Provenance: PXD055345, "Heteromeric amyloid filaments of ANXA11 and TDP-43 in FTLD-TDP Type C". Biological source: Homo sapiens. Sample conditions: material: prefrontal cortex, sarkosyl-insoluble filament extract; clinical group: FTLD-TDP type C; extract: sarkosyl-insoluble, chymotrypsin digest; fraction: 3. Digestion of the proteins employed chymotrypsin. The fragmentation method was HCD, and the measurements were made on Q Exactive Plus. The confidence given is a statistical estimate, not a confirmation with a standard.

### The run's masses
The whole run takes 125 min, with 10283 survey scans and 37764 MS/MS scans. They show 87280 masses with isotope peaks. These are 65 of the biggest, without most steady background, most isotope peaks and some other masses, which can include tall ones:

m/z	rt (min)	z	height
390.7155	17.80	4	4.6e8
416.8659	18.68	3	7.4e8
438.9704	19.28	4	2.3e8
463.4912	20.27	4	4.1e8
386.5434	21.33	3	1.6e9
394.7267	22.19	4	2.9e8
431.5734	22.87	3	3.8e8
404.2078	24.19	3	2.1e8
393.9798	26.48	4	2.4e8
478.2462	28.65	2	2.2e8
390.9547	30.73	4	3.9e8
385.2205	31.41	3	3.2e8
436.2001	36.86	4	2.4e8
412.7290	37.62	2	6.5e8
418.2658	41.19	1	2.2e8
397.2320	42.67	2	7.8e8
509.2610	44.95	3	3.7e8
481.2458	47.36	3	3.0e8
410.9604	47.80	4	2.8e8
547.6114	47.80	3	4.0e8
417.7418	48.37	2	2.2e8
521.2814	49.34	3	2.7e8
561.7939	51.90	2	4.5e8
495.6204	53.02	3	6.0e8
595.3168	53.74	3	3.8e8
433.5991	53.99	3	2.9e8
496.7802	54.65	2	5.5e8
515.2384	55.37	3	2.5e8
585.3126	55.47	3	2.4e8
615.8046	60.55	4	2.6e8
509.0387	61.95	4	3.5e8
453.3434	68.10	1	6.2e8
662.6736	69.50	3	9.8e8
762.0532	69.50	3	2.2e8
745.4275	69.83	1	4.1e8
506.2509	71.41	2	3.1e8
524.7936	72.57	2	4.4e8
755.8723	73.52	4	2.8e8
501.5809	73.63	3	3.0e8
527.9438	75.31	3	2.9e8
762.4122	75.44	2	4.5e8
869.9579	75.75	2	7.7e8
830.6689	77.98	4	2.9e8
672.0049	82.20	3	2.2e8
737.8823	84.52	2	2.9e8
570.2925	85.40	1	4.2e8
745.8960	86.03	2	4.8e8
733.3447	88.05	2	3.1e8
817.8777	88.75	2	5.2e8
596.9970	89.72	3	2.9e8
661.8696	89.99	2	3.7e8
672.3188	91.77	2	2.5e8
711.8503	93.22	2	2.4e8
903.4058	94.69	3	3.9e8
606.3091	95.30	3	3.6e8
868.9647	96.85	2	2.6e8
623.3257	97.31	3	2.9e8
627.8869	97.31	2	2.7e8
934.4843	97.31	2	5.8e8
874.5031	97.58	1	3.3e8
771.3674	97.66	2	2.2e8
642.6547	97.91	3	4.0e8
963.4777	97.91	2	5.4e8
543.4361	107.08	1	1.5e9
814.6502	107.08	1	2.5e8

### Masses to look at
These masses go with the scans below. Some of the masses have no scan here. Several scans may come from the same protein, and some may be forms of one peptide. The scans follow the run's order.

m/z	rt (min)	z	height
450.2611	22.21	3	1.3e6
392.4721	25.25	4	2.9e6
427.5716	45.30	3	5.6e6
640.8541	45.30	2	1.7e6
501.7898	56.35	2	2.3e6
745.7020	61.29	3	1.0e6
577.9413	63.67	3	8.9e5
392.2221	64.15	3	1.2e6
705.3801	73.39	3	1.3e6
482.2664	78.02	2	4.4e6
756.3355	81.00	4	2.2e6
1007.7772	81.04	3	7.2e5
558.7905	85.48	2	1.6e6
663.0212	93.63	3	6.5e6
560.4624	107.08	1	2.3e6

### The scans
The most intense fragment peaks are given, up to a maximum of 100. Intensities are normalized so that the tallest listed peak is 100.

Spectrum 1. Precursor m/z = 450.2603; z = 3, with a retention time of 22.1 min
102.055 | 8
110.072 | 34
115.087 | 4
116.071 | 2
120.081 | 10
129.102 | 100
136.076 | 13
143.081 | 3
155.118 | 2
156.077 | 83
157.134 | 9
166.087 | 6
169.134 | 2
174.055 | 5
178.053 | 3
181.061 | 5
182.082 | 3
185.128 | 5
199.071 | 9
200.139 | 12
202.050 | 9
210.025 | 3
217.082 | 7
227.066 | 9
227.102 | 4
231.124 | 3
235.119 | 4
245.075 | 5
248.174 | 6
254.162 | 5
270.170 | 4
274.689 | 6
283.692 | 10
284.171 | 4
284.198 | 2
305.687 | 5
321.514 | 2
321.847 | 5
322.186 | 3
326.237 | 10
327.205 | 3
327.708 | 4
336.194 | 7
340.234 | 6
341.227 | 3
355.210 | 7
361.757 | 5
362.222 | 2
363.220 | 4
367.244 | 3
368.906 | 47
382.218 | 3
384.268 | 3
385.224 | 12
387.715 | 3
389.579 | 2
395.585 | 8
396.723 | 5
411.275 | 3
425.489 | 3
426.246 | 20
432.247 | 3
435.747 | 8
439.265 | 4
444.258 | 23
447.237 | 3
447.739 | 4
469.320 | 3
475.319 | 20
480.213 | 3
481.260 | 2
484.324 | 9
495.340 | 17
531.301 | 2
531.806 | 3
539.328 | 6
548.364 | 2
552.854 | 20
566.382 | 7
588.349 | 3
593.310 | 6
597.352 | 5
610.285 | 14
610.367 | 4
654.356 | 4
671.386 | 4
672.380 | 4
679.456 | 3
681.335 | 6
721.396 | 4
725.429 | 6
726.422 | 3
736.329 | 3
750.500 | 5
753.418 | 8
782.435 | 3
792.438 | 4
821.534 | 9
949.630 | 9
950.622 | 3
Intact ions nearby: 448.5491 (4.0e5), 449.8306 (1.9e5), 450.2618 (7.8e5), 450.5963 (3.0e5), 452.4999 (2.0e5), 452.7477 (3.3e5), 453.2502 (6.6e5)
Best hit: EDPRIKAIAAKH [0.99]
Fragment matches: 102.06 a1; 110.07 Imm-H; 156.08 y1; 217.08 a2; 227.07 b2-H2O; 245.08 b2; 270.17 y5²⁺; 284.17 y2; 305.69 y6²⁺; 327.21 int(AIAA); 355.21 y3; 367.24 int(PRI); 368.91 y10³⁺; 396.72 b7-H2O²⁺; 426.25 y4; 444.26 p-H2O³⁺; 480.21 b4-H2O; 495.34 int(PRIK); 539.33 y5; 552.85 y10²⁺; 588.35 b11-H2O²⁺; 593.31 b5-H2O; 597.35 b11²⁺; 610.37 y6; 679.46 int(PRIKAI); 721.40 b6-H2O; 792.44 b7-H2O

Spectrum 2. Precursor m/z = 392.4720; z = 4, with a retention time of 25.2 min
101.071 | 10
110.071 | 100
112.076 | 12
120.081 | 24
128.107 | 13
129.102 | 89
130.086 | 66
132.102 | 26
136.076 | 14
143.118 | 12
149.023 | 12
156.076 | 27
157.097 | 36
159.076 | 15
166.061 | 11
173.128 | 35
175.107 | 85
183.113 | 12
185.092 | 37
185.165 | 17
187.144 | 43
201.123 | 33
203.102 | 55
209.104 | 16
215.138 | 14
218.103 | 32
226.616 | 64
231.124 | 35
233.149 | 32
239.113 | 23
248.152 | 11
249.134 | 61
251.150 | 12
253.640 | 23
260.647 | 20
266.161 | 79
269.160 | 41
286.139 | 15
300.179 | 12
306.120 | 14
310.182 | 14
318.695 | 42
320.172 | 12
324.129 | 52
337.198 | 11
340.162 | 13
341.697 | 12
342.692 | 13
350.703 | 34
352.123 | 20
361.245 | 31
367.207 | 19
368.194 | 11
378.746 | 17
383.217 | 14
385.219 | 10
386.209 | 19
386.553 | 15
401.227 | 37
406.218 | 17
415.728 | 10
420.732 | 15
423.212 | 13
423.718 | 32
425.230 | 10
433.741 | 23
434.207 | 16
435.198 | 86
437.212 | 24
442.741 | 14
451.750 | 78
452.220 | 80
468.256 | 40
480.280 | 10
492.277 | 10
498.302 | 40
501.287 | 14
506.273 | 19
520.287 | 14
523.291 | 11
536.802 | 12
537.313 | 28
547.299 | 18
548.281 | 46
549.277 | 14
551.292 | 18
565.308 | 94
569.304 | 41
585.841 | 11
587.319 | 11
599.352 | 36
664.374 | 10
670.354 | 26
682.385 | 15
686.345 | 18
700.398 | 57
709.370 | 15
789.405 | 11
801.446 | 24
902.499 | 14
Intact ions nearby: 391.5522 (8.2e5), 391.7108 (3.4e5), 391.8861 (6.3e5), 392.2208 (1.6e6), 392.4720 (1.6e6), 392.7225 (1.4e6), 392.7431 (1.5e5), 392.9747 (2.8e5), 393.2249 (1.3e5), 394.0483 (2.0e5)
Best hit: KHADIVTTTTHKTL as its M+1 isotope [0.99]
Fragment matches: 110.07 Imm-H; 132.10 y1; 173.13 int(VT-CO); 175.11 int(TT-CO); 183.11 int(VT-H2O); 185.09 int(TT-H2O); 201.12 int(VT); 203.10 int(TT); 209.10 int(HA); 215.14 y2-H2O; 218.10 b4-NH3²⁺; 226.62 b4²⁺; 233.15 y2; 239.11 int(TH); 248.15 b2-H2O; 249.13 b2-NH3; 266.16 b2; 300.18 y5²⁺; 320.17 b3-NH3; 324.13 int(HAD); 337.20 b3; 340.16 int(TTH); 341.70 y6-H2O²⁺; 350.70 y6²⁺; 361.25 y3; 367.21 int(THK); 383.22 b7²⁺; 401.23 y7²⁺; 425.23 b8-NH3²⁺; 433.74 b8²⁺; 434.21 b4-H2O; 435.20 b4-NH3; 437.21 int(HADI); 442.74 y8-H2O²⁺; 451.75 y8²⁺; 452.22 b4; 468.26 int(TTHK); 492.28 y9-H2O²⁺; 498.30 y4; 501.29 y9²⁺; 537.31 a5; 547.30 b5-H2O; 548.28 b5-NH3; 565.31 b5; 599.35 y5; 664.37 b6; 682.39 y6-H2O; 700.40 y6; 709.37 b13-NH3²⁺; 801.45 y7; 902.50 y8

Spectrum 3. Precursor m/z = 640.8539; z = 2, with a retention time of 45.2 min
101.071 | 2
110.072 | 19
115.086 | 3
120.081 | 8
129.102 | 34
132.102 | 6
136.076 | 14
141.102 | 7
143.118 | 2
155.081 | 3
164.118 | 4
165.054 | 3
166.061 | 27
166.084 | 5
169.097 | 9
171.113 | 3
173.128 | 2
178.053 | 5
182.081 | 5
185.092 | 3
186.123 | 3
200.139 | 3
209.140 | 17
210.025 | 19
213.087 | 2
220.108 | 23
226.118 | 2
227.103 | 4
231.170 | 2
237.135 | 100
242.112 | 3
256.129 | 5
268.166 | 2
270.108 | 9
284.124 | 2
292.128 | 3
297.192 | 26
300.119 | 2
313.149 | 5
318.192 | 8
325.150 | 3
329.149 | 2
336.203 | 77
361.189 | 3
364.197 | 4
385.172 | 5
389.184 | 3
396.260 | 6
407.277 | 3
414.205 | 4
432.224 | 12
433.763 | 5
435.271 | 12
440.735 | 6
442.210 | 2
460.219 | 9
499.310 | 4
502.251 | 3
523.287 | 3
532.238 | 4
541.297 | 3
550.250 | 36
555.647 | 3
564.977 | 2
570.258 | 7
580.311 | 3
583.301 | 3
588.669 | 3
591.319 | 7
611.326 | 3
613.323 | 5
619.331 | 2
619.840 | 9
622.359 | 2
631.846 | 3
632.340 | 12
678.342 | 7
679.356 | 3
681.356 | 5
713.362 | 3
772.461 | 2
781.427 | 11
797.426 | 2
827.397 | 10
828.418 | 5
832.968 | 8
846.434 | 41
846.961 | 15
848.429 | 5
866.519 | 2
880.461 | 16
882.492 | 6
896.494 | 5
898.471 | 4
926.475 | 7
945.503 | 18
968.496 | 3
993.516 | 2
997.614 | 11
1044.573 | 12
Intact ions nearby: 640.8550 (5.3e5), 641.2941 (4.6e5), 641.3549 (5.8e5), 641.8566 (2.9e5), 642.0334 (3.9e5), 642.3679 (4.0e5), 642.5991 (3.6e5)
Best hit: VHVVPAKPEGTF [0.99]
Fragment matches: 110.07 Imm-H; 120.08 Imm-F; 141.10 int(PA-CO); 166.08 y1; 169.10 int(PA); 200.14 int(AK); 209.14 a2; 227.10 int(PE); 237.14 b2; 268.17 int(VPA); 284.12 int(PEG); 297.19 int(PAK); 318.19 b3-H2O; 336.20 b3; 385.17 int(PEGT); 396.26 int(VPAK); 407.28 a4; 435.27 b4; 523.29 int(PAKPE); 532.24 y5-H2O; 550.25 y5; 580.31 int(PAKPEG); 591.32 y11²⁺; 631.85 p-H2O²⁺; 632.34 p-NH3²⁺; 678.34 y6; 828.42 y8-H2O; 846.43 y8; 945.50 y9; 1044.57 y10

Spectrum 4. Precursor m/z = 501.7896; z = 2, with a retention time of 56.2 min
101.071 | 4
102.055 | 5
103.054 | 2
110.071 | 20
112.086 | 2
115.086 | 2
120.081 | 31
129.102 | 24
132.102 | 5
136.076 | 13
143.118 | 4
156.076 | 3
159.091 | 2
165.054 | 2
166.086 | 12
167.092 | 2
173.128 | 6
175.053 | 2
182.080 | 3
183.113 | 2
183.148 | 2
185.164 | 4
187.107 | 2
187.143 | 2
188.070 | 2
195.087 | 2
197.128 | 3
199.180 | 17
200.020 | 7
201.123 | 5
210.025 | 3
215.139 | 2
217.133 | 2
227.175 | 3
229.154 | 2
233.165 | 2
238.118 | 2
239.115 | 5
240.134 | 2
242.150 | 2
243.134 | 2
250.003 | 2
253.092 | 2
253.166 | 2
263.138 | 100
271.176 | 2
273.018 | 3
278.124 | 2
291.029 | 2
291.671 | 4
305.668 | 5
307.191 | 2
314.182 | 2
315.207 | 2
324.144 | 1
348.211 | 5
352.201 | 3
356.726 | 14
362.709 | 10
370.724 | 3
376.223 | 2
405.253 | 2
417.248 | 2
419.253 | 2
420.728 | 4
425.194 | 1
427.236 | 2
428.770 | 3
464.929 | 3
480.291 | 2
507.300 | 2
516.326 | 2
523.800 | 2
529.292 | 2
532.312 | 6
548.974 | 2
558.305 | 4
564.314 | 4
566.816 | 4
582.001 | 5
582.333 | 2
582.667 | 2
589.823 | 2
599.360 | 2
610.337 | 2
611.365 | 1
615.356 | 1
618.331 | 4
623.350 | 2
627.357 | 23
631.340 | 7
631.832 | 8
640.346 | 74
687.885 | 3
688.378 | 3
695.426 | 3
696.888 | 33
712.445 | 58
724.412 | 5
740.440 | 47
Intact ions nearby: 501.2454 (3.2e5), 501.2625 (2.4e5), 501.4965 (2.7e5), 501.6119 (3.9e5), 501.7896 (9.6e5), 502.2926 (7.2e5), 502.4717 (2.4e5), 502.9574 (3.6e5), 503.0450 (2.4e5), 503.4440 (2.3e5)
Best hit: KRDVQIPF [0.30]
Fragment matches: 101.07 Imm-Q; 112.09 Imm-R-NH3; 120.08 Imm-F; 166.09 y1; 263.14 y2; 305.67 b5-NH3²⁺; 314.18 b5²⁺; 370.72 b6²⁺; 376.22 y3; 419.25 b7²⁺; 599.36 a5; 627.36 b5; 712.45 a6; 740.44 b6

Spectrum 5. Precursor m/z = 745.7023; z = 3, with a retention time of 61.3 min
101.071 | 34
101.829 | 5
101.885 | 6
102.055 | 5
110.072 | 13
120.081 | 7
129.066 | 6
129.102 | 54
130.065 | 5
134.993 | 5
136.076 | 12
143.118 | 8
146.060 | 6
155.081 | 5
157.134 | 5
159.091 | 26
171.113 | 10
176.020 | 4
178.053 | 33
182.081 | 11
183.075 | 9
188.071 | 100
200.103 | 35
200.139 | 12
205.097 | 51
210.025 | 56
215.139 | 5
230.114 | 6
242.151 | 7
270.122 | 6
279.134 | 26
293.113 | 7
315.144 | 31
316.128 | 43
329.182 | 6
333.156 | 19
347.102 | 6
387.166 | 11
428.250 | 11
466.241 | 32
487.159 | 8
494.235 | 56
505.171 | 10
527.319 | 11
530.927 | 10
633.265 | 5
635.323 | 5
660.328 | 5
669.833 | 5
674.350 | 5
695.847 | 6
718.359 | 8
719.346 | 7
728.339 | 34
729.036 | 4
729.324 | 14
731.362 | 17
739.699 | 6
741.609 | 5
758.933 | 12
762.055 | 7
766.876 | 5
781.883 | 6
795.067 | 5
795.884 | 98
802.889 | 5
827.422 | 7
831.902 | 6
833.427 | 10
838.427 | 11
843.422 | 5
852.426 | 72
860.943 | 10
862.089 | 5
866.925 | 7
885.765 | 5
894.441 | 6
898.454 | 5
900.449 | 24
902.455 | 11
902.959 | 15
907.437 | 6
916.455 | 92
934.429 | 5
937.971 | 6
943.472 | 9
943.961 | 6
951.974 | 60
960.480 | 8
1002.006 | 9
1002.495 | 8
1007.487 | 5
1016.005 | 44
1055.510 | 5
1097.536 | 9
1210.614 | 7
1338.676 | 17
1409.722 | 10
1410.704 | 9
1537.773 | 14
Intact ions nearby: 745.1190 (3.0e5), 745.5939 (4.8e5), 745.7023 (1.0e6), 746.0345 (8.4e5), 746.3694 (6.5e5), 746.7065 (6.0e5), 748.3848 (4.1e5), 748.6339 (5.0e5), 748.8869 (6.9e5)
Best hit: VAEGHPGASQASARAAELQAQW [0.99]
Fragment matches: 101.07 Imm-Q; 102.06 Imm-E; 110.07 Imm-H; 129.07 int(GA); 143.12 a2; 155.08 int(PG); 159.09 Imm-W; 171.11 b2; 200.10 int(QA); 205.10 y1; 230.11 int(ASA); 242.15 int(LQ); 315.14 y2-H2O; 316.13 y2-NH3; 333.16 y2; 387.17 y3-NH3; 466.24 a5; 494.24 b5; 660.33 b14²⁺; 695.85 b15²⁺; 719.35 b8; 731.36 b16²⁺; 739.70 p-H2O³⁺; 795.88 b17²⁺; 843.42 b18-H2O²⁺; 852.43 b18²⁺; 916.46 y8; 934.43 b10; 951.97 b20²⁺; 1007.49 b21-NH3²⁺; 1016.01 b21²⁺

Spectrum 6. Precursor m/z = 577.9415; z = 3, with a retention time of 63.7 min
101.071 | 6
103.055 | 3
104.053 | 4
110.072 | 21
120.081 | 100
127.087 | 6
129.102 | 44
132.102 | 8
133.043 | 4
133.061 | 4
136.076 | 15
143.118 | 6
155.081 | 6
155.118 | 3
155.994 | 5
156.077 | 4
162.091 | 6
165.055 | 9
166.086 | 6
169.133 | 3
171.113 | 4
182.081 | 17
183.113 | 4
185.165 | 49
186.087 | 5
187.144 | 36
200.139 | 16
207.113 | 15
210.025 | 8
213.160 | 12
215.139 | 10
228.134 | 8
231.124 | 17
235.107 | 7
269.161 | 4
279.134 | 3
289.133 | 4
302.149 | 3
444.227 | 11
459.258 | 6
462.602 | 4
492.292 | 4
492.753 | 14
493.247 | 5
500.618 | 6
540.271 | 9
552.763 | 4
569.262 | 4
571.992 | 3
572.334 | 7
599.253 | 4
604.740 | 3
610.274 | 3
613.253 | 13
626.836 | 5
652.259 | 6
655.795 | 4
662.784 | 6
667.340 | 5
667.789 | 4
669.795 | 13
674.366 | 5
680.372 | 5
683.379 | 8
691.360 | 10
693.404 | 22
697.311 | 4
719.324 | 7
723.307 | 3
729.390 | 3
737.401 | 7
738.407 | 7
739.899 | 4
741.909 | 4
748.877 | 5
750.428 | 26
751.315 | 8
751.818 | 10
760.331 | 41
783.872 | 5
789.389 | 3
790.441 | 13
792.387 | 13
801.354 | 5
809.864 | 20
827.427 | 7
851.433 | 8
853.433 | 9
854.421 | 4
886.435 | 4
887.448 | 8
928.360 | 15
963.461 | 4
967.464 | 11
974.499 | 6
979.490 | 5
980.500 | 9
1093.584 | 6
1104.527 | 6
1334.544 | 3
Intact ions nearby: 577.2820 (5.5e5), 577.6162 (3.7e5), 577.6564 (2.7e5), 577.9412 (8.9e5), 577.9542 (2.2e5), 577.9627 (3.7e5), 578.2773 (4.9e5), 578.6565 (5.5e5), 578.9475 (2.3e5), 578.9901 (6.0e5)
Best hit: IVGQDDHNWRSELY [0.99]
Fragment matches: 101.07 Imm-Q; 110.07 Imm-H; 136.08 Imm-Y; 182.08 y1; 185.17 a2; 213.16 b2; 552.76 y8²⁺; 610.27 y9²⁺; 667.34 y5; 667.79 y10²⁺; 719.32 b12²⁺; 723.31 y11-NH3²⁺; 751.32 y12-H2O²⁺; 751.82 y12-NH3²⁺; 760.33 y12²⁺; 801.35 y13-NH3²⁺; 809.86 y13²⁺; 967.46 y7; 1104.53 y8

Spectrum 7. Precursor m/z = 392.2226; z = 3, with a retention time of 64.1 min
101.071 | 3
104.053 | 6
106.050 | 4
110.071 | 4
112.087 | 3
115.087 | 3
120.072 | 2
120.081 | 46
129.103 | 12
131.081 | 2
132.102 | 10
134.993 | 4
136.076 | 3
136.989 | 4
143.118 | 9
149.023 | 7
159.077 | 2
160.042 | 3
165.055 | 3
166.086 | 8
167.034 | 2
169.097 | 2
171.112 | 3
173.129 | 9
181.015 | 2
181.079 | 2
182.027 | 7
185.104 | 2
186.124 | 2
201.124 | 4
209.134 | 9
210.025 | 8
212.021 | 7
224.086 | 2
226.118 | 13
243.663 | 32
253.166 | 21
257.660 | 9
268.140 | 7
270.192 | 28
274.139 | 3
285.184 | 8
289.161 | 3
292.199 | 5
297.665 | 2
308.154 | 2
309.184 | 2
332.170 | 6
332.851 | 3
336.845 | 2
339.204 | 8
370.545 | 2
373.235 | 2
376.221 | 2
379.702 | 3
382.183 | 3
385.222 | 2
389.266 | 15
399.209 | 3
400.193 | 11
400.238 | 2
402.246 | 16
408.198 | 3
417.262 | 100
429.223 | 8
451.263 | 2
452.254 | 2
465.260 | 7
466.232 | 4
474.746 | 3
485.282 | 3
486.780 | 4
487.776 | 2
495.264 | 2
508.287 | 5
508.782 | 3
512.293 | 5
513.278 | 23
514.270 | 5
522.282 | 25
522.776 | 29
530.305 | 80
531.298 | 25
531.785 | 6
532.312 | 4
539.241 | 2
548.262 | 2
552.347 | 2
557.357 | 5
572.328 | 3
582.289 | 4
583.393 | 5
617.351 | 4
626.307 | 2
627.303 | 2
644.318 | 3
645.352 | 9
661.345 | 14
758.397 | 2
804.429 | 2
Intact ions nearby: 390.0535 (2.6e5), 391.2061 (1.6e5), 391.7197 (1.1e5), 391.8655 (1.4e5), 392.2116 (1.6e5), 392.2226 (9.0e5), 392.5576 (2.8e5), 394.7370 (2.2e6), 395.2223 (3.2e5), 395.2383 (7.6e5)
Best hit: IRFPMQRNL [0.99]
Fragment matches: 101.07 Imm-Q; 104.05 Imm-M; 112.09 Imm-R-NH3; 120.08 Imm-F; 132.10 y1; 209.13 b3²⁺; 253.17 b2-NH3; 257.66 b4²⁺; 270.19 b2; 379.70 y6²⁺; 385.22 y3-NH3; 389.27 a3; 399.21 int(QRN); 400.24 b3-NH3; 402.25 y3; 417.26 b3; 465.26 b7²⁺; 512.29 y4-H2O; 513.28 y4-NH3; 522.28 b8²⁺; 522.78 y8-NH3²⁺; 530.31 y4; 627.30 int(PMQRN); 644.32 y5-NH3; 645.35 b5; 661.35 y5; 758.40 y6

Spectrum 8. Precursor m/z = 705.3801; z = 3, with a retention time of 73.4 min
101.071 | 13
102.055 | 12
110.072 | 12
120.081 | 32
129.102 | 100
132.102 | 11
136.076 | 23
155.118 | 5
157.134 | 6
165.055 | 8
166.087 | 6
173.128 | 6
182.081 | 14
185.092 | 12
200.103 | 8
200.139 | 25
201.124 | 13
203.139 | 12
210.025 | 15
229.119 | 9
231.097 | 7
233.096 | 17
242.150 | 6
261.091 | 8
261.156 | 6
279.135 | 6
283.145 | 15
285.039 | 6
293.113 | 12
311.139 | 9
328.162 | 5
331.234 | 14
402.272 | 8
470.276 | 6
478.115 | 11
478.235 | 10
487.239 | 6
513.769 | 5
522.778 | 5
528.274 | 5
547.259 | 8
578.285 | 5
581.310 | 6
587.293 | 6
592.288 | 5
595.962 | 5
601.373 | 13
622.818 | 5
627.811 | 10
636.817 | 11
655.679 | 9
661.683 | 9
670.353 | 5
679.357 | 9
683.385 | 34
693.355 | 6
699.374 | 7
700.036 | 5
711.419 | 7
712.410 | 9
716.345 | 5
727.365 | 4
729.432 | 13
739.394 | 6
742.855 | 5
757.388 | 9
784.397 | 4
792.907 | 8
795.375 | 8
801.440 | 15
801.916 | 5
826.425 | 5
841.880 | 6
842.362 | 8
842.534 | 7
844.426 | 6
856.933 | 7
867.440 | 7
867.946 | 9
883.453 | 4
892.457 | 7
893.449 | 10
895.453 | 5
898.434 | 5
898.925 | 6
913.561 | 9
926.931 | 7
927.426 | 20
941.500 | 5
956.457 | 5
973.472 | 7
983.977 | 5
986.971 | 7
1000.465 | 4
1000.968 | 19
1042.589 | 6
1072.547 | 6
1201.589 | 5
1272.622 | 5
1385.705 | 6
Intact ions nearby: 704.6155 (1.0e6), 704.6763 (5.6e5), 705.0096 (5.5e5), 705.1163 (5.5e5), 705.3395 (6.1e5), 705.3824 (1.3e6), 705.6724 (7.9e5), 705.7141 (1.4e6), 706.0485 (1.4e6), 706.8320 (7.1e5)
Best hit: EMAVREKEVEAIQAQAKAL [0.99]
Fragment matches: 101.07 Imm-Q; 102.06 a1; 132.10 y1; 203.14 y2; 233.10 a2; 261.09 b2; 328.16 int(QAQ); 331.23 y3; 402.27 y4; 478.24 b8-H2O²⁺; 487.24 b8²⁺; 587.29 b5; 592.29 b10-H2O²⁺; 601.37 y6; 627.81 b11-H2O²⁺; 636.82 b11²⁺; 693.36 b12²⁺; 699.37 p-H2O³⁺; 712.41 y7-NH3; 716.35 b6; 729.43 y7; 757.39 b13²⁺; 784.40 b14-NH3²⁺; 792.91 b14²⁺; 826.43 b7-H2O; 844.43 b7; 856.93 b15²⁺; 883.45 b16-H2O²⁺; 892.46 b16²⁺; 913.56 y9; 956.46 b8-NH3; 973.47 b8; 1042.59 y10; 1072.55 b9; 1201.59 b10; 1272.62 b11; 1385.71 b12

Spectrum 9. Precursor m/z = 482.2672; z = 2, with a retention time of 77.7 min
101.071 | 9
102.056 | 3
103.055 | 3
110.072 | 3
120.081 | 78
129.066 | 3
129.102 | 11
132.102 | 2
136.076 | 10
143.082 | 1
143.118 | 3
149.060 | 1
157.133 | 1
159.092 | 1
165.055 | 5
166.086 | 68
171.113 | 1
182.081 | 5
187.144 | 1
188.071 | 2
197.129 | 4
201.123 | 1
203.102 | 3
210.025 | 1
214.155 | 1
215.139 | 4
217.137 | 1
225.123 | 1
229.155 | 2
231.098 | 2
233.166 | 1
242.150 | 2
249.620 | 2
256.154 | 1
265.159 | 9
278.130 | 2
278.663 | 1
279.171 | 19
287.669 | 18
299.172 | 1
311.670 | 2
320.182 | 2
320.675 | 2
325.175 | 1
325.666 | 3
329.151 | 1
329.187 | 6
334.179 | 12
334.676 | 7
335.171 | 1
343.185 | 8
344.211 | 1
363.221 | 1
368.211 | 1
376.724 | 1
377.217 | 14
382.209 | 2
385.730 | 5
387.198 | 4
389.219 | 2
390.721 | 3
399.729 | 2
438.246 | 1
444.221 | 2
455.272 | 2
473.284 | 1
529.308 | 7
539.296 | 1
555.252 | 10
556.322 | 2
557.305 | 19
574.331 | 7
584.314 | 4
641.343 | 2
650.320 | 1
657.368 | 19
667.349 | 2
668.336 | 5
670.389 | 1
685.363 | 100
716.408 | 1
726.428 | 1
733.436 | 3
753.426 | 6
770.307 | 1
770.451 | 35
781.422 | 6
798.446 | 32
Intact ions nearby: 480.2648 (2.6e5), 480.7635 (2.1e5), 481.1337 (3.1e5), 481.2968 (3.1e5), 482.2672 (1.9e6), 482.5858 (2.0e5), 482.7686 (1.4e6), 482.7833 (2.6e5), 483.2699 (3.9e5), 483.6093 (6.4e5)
Best hit: TERGLQLF [0.99]
Fragment matches: 101.07 Imm-Q; 102.06 Imm-E; 120.08 Imm-F; 143.12 int(GL-CO); 166.09 y1; 171.11 int(GL); 203.10 a2; 214.16 int(LQ-CO); 231.10 b2; 242.15 int(LQ); 279.17 y2; 299.17 int(GLQ); 334.18 b6-H2O²⁺; 343.19 b6²⁺; 387.20 b3; 389.22 y3-H2O; 390.72 b7-H2O²⁺; 399.73 b7²⁺; 444.22 b4; 455.27 int(RGLQ); 529.31 a5; 539.30 b5-H2O; 557.31 b5; 657.37 a6; 667.35 b6-H2O; 668.34 b6-NH3; 685.36 b6; 716.41 y6-NH3; 733.44 y6; 770.45 a7; 781.42 b7-NH3; 798.45 b7

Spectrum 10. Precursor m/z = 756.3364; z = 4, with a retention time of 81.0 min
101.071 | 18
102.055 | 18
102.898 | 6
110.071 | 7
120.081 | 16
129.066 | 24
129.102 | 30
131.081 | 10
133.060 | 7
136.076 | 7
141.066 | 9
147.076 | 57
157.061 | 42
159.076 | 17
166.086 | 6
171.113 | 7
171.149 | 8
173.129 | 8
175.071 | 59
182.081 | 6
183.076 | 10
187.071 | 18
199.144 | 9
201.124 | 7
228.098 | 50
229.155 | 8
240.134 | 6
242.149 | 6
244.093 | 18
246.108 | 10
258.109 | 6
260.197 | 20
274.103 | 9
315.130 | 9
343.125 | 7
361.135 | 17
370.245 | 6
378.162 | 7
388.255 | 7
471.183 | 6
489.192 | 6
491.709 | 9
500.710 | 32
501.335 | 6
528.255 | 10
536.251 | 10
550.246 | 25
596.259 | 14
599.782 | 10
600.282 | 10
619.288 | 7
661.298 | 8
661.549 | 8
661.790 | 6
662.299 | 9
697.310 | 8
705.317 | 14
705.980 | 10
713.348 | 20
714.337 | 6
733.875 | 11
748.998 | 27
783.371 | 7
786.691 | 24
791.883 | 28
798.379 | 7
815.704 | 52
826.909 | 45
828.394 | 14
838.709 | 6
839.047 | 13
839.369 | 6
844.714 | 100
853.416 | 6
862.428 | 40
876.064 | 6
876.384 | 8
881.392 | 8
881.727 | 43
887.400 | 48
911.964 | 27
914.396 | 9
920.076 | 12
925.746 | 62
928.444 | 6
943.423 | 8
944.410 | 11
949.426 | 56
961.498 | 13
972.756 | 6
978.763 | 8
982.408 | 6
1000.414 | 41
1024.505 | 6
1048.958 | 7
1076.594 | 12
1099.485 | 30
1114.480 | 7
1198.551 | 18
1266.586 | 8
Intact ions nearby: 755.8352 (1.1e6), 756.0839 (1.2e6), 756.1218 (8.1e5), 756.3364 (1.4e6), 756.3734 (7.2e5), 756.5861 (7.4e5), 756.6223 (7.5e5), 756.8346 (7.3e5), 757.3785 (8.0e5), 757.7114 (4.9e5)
Best hit: SSADQSSLMEESADQAQRRDDMLRMY as its M+2 isotope [0.99]
Fragment matches: 101.07 Imm-Q; 102.06 Imm-E; 131.08 int(SA-CO); 136.08 Imm-Y; 141.07 int(SA-H2O); 147.08 a2; 157.06 b2-H2O; 159.08 int(SA); 173.13 int(SL-CO); 175.07 b2; 182.08 y1; 187.07 int(AD); 201.12 int(SL); 228.10 b3-H2O; 244.09 int(DQ); 246.11 b3; 274.10 int(SAD); 315.13 int(ADQ); 343.13 b4-H2O; 361.14 b4; 471.18 b5-H2O; 489.19 b5; 528.26 y12³⁺; 619.29 y15³⁺; 662.30 y16³⁺; 705.32 y17³⁺; 713.35 y5; 749.00 y18³⁺; 783.37 y12-NH3²⁺; 786.69 y19³⁺; 791.88 y12²⁺; 815.70 y20³⁺; 844.71 y21³⁺; 887.40 y22³⁺; 925.75 y23³⁺; 949.43 y24³⁺; 1048.96 y17-NH3²⁺; 1114.48 y18-NH3²⁺

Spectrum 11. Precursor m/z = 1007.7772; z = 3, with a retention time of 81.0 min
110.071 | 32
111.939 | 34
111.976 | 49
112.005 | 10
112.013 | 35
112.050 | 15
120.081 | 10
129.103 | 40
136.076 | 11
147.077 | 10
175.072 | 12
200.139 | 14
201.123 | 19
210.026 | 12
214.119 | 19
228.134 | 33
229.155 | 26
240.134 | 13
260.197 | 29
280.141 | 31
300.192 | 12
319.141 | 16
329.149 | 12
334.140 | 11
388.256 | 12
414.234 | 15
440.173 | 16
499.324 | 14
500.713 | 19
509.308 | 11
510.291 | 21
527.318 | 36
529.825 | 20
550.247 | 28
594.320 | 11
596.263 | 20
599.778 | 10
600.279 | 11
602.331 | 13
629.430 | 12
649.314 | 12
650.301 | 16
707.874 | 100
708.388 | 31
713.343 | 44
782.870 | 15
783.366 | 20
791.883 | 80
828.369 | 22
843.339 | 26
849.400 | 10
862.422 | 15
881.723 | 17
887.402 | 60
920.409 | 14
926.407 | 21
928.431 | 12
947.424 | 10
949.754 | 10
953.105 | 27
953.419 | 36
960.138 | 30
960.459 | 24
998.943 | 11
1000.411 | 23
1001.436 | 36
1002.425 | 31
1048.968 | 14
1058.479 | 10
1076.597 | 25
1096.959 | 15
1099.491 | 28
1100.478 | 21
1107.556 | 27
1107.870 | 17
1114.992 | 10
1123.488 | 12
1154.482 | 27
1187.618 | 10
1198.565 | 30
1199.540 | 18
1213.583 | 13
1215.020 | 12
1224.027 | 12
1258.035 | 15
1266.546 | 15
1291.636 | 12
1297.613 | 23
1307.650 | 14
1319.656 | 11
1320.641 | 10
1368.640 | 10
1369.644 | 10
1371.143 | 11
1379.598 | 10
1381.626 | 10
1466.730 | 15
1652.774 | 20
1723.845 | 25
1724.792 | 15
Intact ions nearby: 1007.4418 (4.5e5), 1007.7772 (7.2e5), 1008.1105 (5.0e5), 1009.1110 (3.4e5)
Best hit: SSADQSSLMEESADQAQRRDDMLRMY as its M+1 isotope [0.90]
Fragment matches: 136.08 Imm-Y; 147.08 a2; 175.07 b2; 550.25 y8²⁺; 713.34 y5; 782.87 y12-H2O²⁺; 783.37 y12-NH3²⁺; 791.88 y12²⁺; 828.37 y6; 849.40 y13²⁺; 928.43 y15²⁺; 1001.44 p-H2O³⁺; 1048.97 y17-NH3²⁺; 1096.96 b20²⁺; 1099.49 y8; 1154.48 b21²⁺; 1258.04 y21-NH3²⁺; 1266.55 y21²⁺; 1379.60 y23-NH3²⁺

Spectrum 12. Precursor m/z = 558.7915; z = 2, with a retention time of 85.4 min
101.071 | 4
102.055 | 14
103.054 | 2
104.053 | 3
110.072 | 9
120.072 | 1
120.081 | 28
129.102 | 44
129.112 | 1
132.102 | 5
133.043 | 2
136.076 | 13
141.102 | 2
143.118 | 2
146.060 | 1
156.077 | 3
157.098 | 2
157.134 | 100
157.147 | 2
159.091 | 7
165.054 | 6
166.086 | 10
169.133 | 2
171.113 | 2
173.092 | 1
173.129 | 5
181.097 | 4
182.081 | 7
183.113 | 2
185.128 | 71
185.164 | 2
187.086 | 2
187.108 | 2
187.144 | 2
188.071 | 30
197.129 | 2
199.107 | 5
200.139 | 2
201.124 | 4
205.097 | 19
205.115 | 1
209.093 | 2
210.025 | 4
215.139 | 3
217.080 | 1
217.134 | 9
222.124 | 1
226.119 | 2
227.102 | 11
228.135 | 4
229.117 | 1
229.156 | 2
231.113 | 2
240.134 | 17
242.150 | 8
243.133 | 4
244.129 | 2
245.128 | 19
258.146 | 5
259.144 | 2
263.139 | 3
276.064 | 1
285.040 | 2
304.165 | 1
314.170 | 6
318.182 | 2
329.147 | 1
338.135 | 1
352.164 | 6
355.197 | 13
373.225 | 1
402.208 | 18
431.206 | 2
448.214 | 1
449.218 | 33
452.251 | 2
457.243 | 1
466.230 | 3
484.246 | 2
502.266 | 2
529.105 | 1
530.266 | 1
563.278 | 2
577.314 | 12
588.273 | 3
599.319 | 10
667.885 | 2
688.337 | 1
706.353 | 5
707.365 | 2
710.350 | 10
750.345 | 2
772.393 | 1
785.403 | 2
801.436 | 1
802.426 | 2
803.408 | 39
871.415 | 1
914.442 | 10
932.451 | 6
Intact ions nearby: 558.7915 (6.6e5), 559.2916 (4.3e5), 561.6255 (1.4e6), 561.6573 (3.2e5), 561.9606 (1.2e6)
Best hit: ALEPEKPFW [0.99]
Fragment matches: 102.06 Imm-E; 120.08 Imm-F; 157.13 a2; 159.09 Imm-W; 185.13 b2; 187.09 y1-H2O; 199.11 int(EP-CO); 205.10 y1; 209.09 int(EP-H2O); 215.14 int(LE-CO); 217.13 int(PF-CO); 227.10 int(EP); 240.13 int(EK-H2O); 243.13 int(LE); 245.13 int(PF); 258.15 int(EK); 314.17 b3; 352.16 y2; 355.20 int(PEK); 373.23 int(KPF); 402.21 y6²⁺; 431.21 y3-H2O; 449.22 y3; 452.25 int(PEKP); 502.27 int(EKPF); 577.31 y4; 599.32 int(PEKPF); 706.35 y5; 785.40 y6-H2O; 803.41 y6; 914.44 y7-H2O; 932.45 y7

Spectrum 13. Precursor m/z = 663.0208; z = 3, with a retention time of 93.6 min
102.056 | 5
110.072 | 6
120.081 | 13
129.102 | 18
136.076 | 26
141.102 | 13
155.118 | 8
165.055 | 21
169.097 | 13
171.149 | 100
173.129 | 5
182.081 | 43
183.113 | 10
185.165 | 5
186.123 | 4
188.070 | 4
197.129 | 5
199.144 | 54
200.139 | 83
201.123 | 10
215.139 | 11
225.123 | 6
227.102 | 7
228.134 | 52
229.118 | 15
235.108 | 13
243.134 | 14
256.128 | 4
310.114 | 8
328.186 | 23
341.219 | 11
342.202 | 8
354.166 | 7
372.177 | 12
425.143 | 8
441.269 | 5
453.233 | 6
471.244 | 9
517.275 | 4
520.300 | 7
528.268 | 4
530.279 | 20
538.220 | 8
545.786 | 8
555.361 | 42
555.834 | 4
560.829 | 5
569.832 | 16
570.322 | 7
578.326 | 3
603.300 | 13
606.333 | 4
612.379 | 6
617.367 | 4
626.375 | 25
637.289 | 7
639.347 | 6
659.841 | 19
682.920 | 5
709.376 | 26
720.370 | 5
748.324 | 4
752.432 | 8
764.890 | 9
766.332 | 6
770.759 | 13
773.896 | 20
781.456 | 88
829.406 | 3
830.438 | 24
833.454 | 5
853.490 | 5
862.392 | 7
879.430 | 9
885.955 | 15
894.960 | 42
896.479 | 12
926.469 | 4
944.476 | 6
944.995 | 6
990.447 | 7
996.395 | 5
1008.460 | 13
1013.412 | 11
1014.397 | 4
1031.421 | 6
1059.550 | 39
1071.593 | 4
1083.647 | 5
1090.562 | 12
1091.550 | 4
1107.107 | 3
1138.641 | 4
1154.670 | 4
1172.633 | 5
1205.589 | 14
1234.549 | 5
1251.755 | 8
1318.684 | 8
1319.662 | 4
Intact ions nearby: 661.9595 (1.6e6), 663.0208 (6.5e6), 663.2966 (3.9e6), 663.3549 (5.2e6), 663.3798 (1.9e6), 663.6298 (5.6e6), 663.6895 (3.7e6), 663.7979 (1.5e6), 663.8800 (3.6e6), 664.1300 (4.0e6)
Best hit: VVELEVLDGHDPEPGRLL [0.99]
Fragment matches: 102.06 Imm-E; 110.07 Imm-H; 171.15 a2; 199.14 b2; 201.12 int(VE-CO); 215.14 int(EL-CO); 225.12 int(EL-H2O); 227.10 int(PE); 229.12 int(VE); 243.13 int(EL); 310.11 int(DGH); 328.19 b3; 342.20 int(VEL); 354.17 int(ELE-H2O); 372.18 int(ELE); 425.14 int(DGHD); 441.27 b4; 471.24 int(VELE); 517.28 y9²⁺; 545.79 y10²⁺; 555.36 y5; 603.30 y11²⁺; 659.84 y12²⁺; 709.38 y13²⁺; 764.89 y14-H2O²⁺; 773.90 y14²⁺; 781.46 y7; 830.44 y15²⁺; 885.96 y16-H2O²⁺; 894.96 y16²⁺; 896.48 y8; 1090.56 y10; 1205.59 y11; 1318.68 y12

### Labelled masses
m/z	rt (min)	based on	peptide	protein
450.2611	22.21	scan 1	EDPRIKAIAAKH	AKR1B1
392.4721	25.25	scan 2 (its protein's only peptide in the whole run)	KHADIVTTTTHKTL as its M+1 isotope	SHMT2 (rests on one peptide)
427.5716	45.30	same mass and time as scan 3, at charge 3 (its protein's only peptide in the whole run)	VHVVPAKPEGTF	MRPL27 (rests on one peptide)
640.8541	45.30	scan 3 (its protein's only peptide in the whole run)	VHVVPAKPEGTF	MRPL27 (rests on one peptide)
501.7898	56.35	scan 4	KRDVQIPF (only a guess)	ACOT4, if the peptide is right
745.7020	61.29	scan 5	VAEGHPGASQASARAAELQAQW	SPTBN2
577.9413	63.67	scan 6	IVGQDDHNWRSELY	ACOT4
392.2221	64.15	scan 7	IRFPMQRNL	AKR1B1
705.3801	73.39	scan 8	EMAVREKEVEAIQAQAKAL	SPTBN2
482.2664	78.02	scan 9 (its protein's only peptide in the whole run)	TERGLQLF	PHLDA3 (rests on one peptide)
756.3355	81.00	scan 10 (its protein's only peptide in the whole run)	SSADQSSLMEESADQAQRRDDMLRMY as its M+2 isotope	DNM2 (rests on one peptide)
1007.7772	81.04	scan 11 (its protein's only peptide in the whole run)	SSADQSSLMEESADQAQRRDDMLRMY as its M+1 isotope	DNM2 (rests on one peptide)
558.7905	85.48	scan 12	ALEPEKPFW	ACOT4
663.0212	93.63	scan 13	VVELEVLDGHDPEPGRLL	ACOT4
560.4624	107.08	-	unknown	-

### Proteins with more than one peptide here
- Scans 1 and 7: 2 peptides of Aldo-keto reductase family 1 member B1 (AKR1B1, P15121). These scans cover residues 230-241 and 250-258 of its 316 residues.
- Scans 5 and 8: 2 peptides of Spectrin beta chain, non-erythrocytic 2 (SPTBN2, O15020). These scans cover residues 708-729 and 1431-1449 of its 2390 residues.
- Scans 6, 12 and 13: 3 peptides of Peroxisomal succinyl-coenzyme A thioesterase (ACOT4, Q8N9L9). These scans cover residues 83-91, 103-120 and 321-334 of its 421 residues. Scan 4 may belong here too.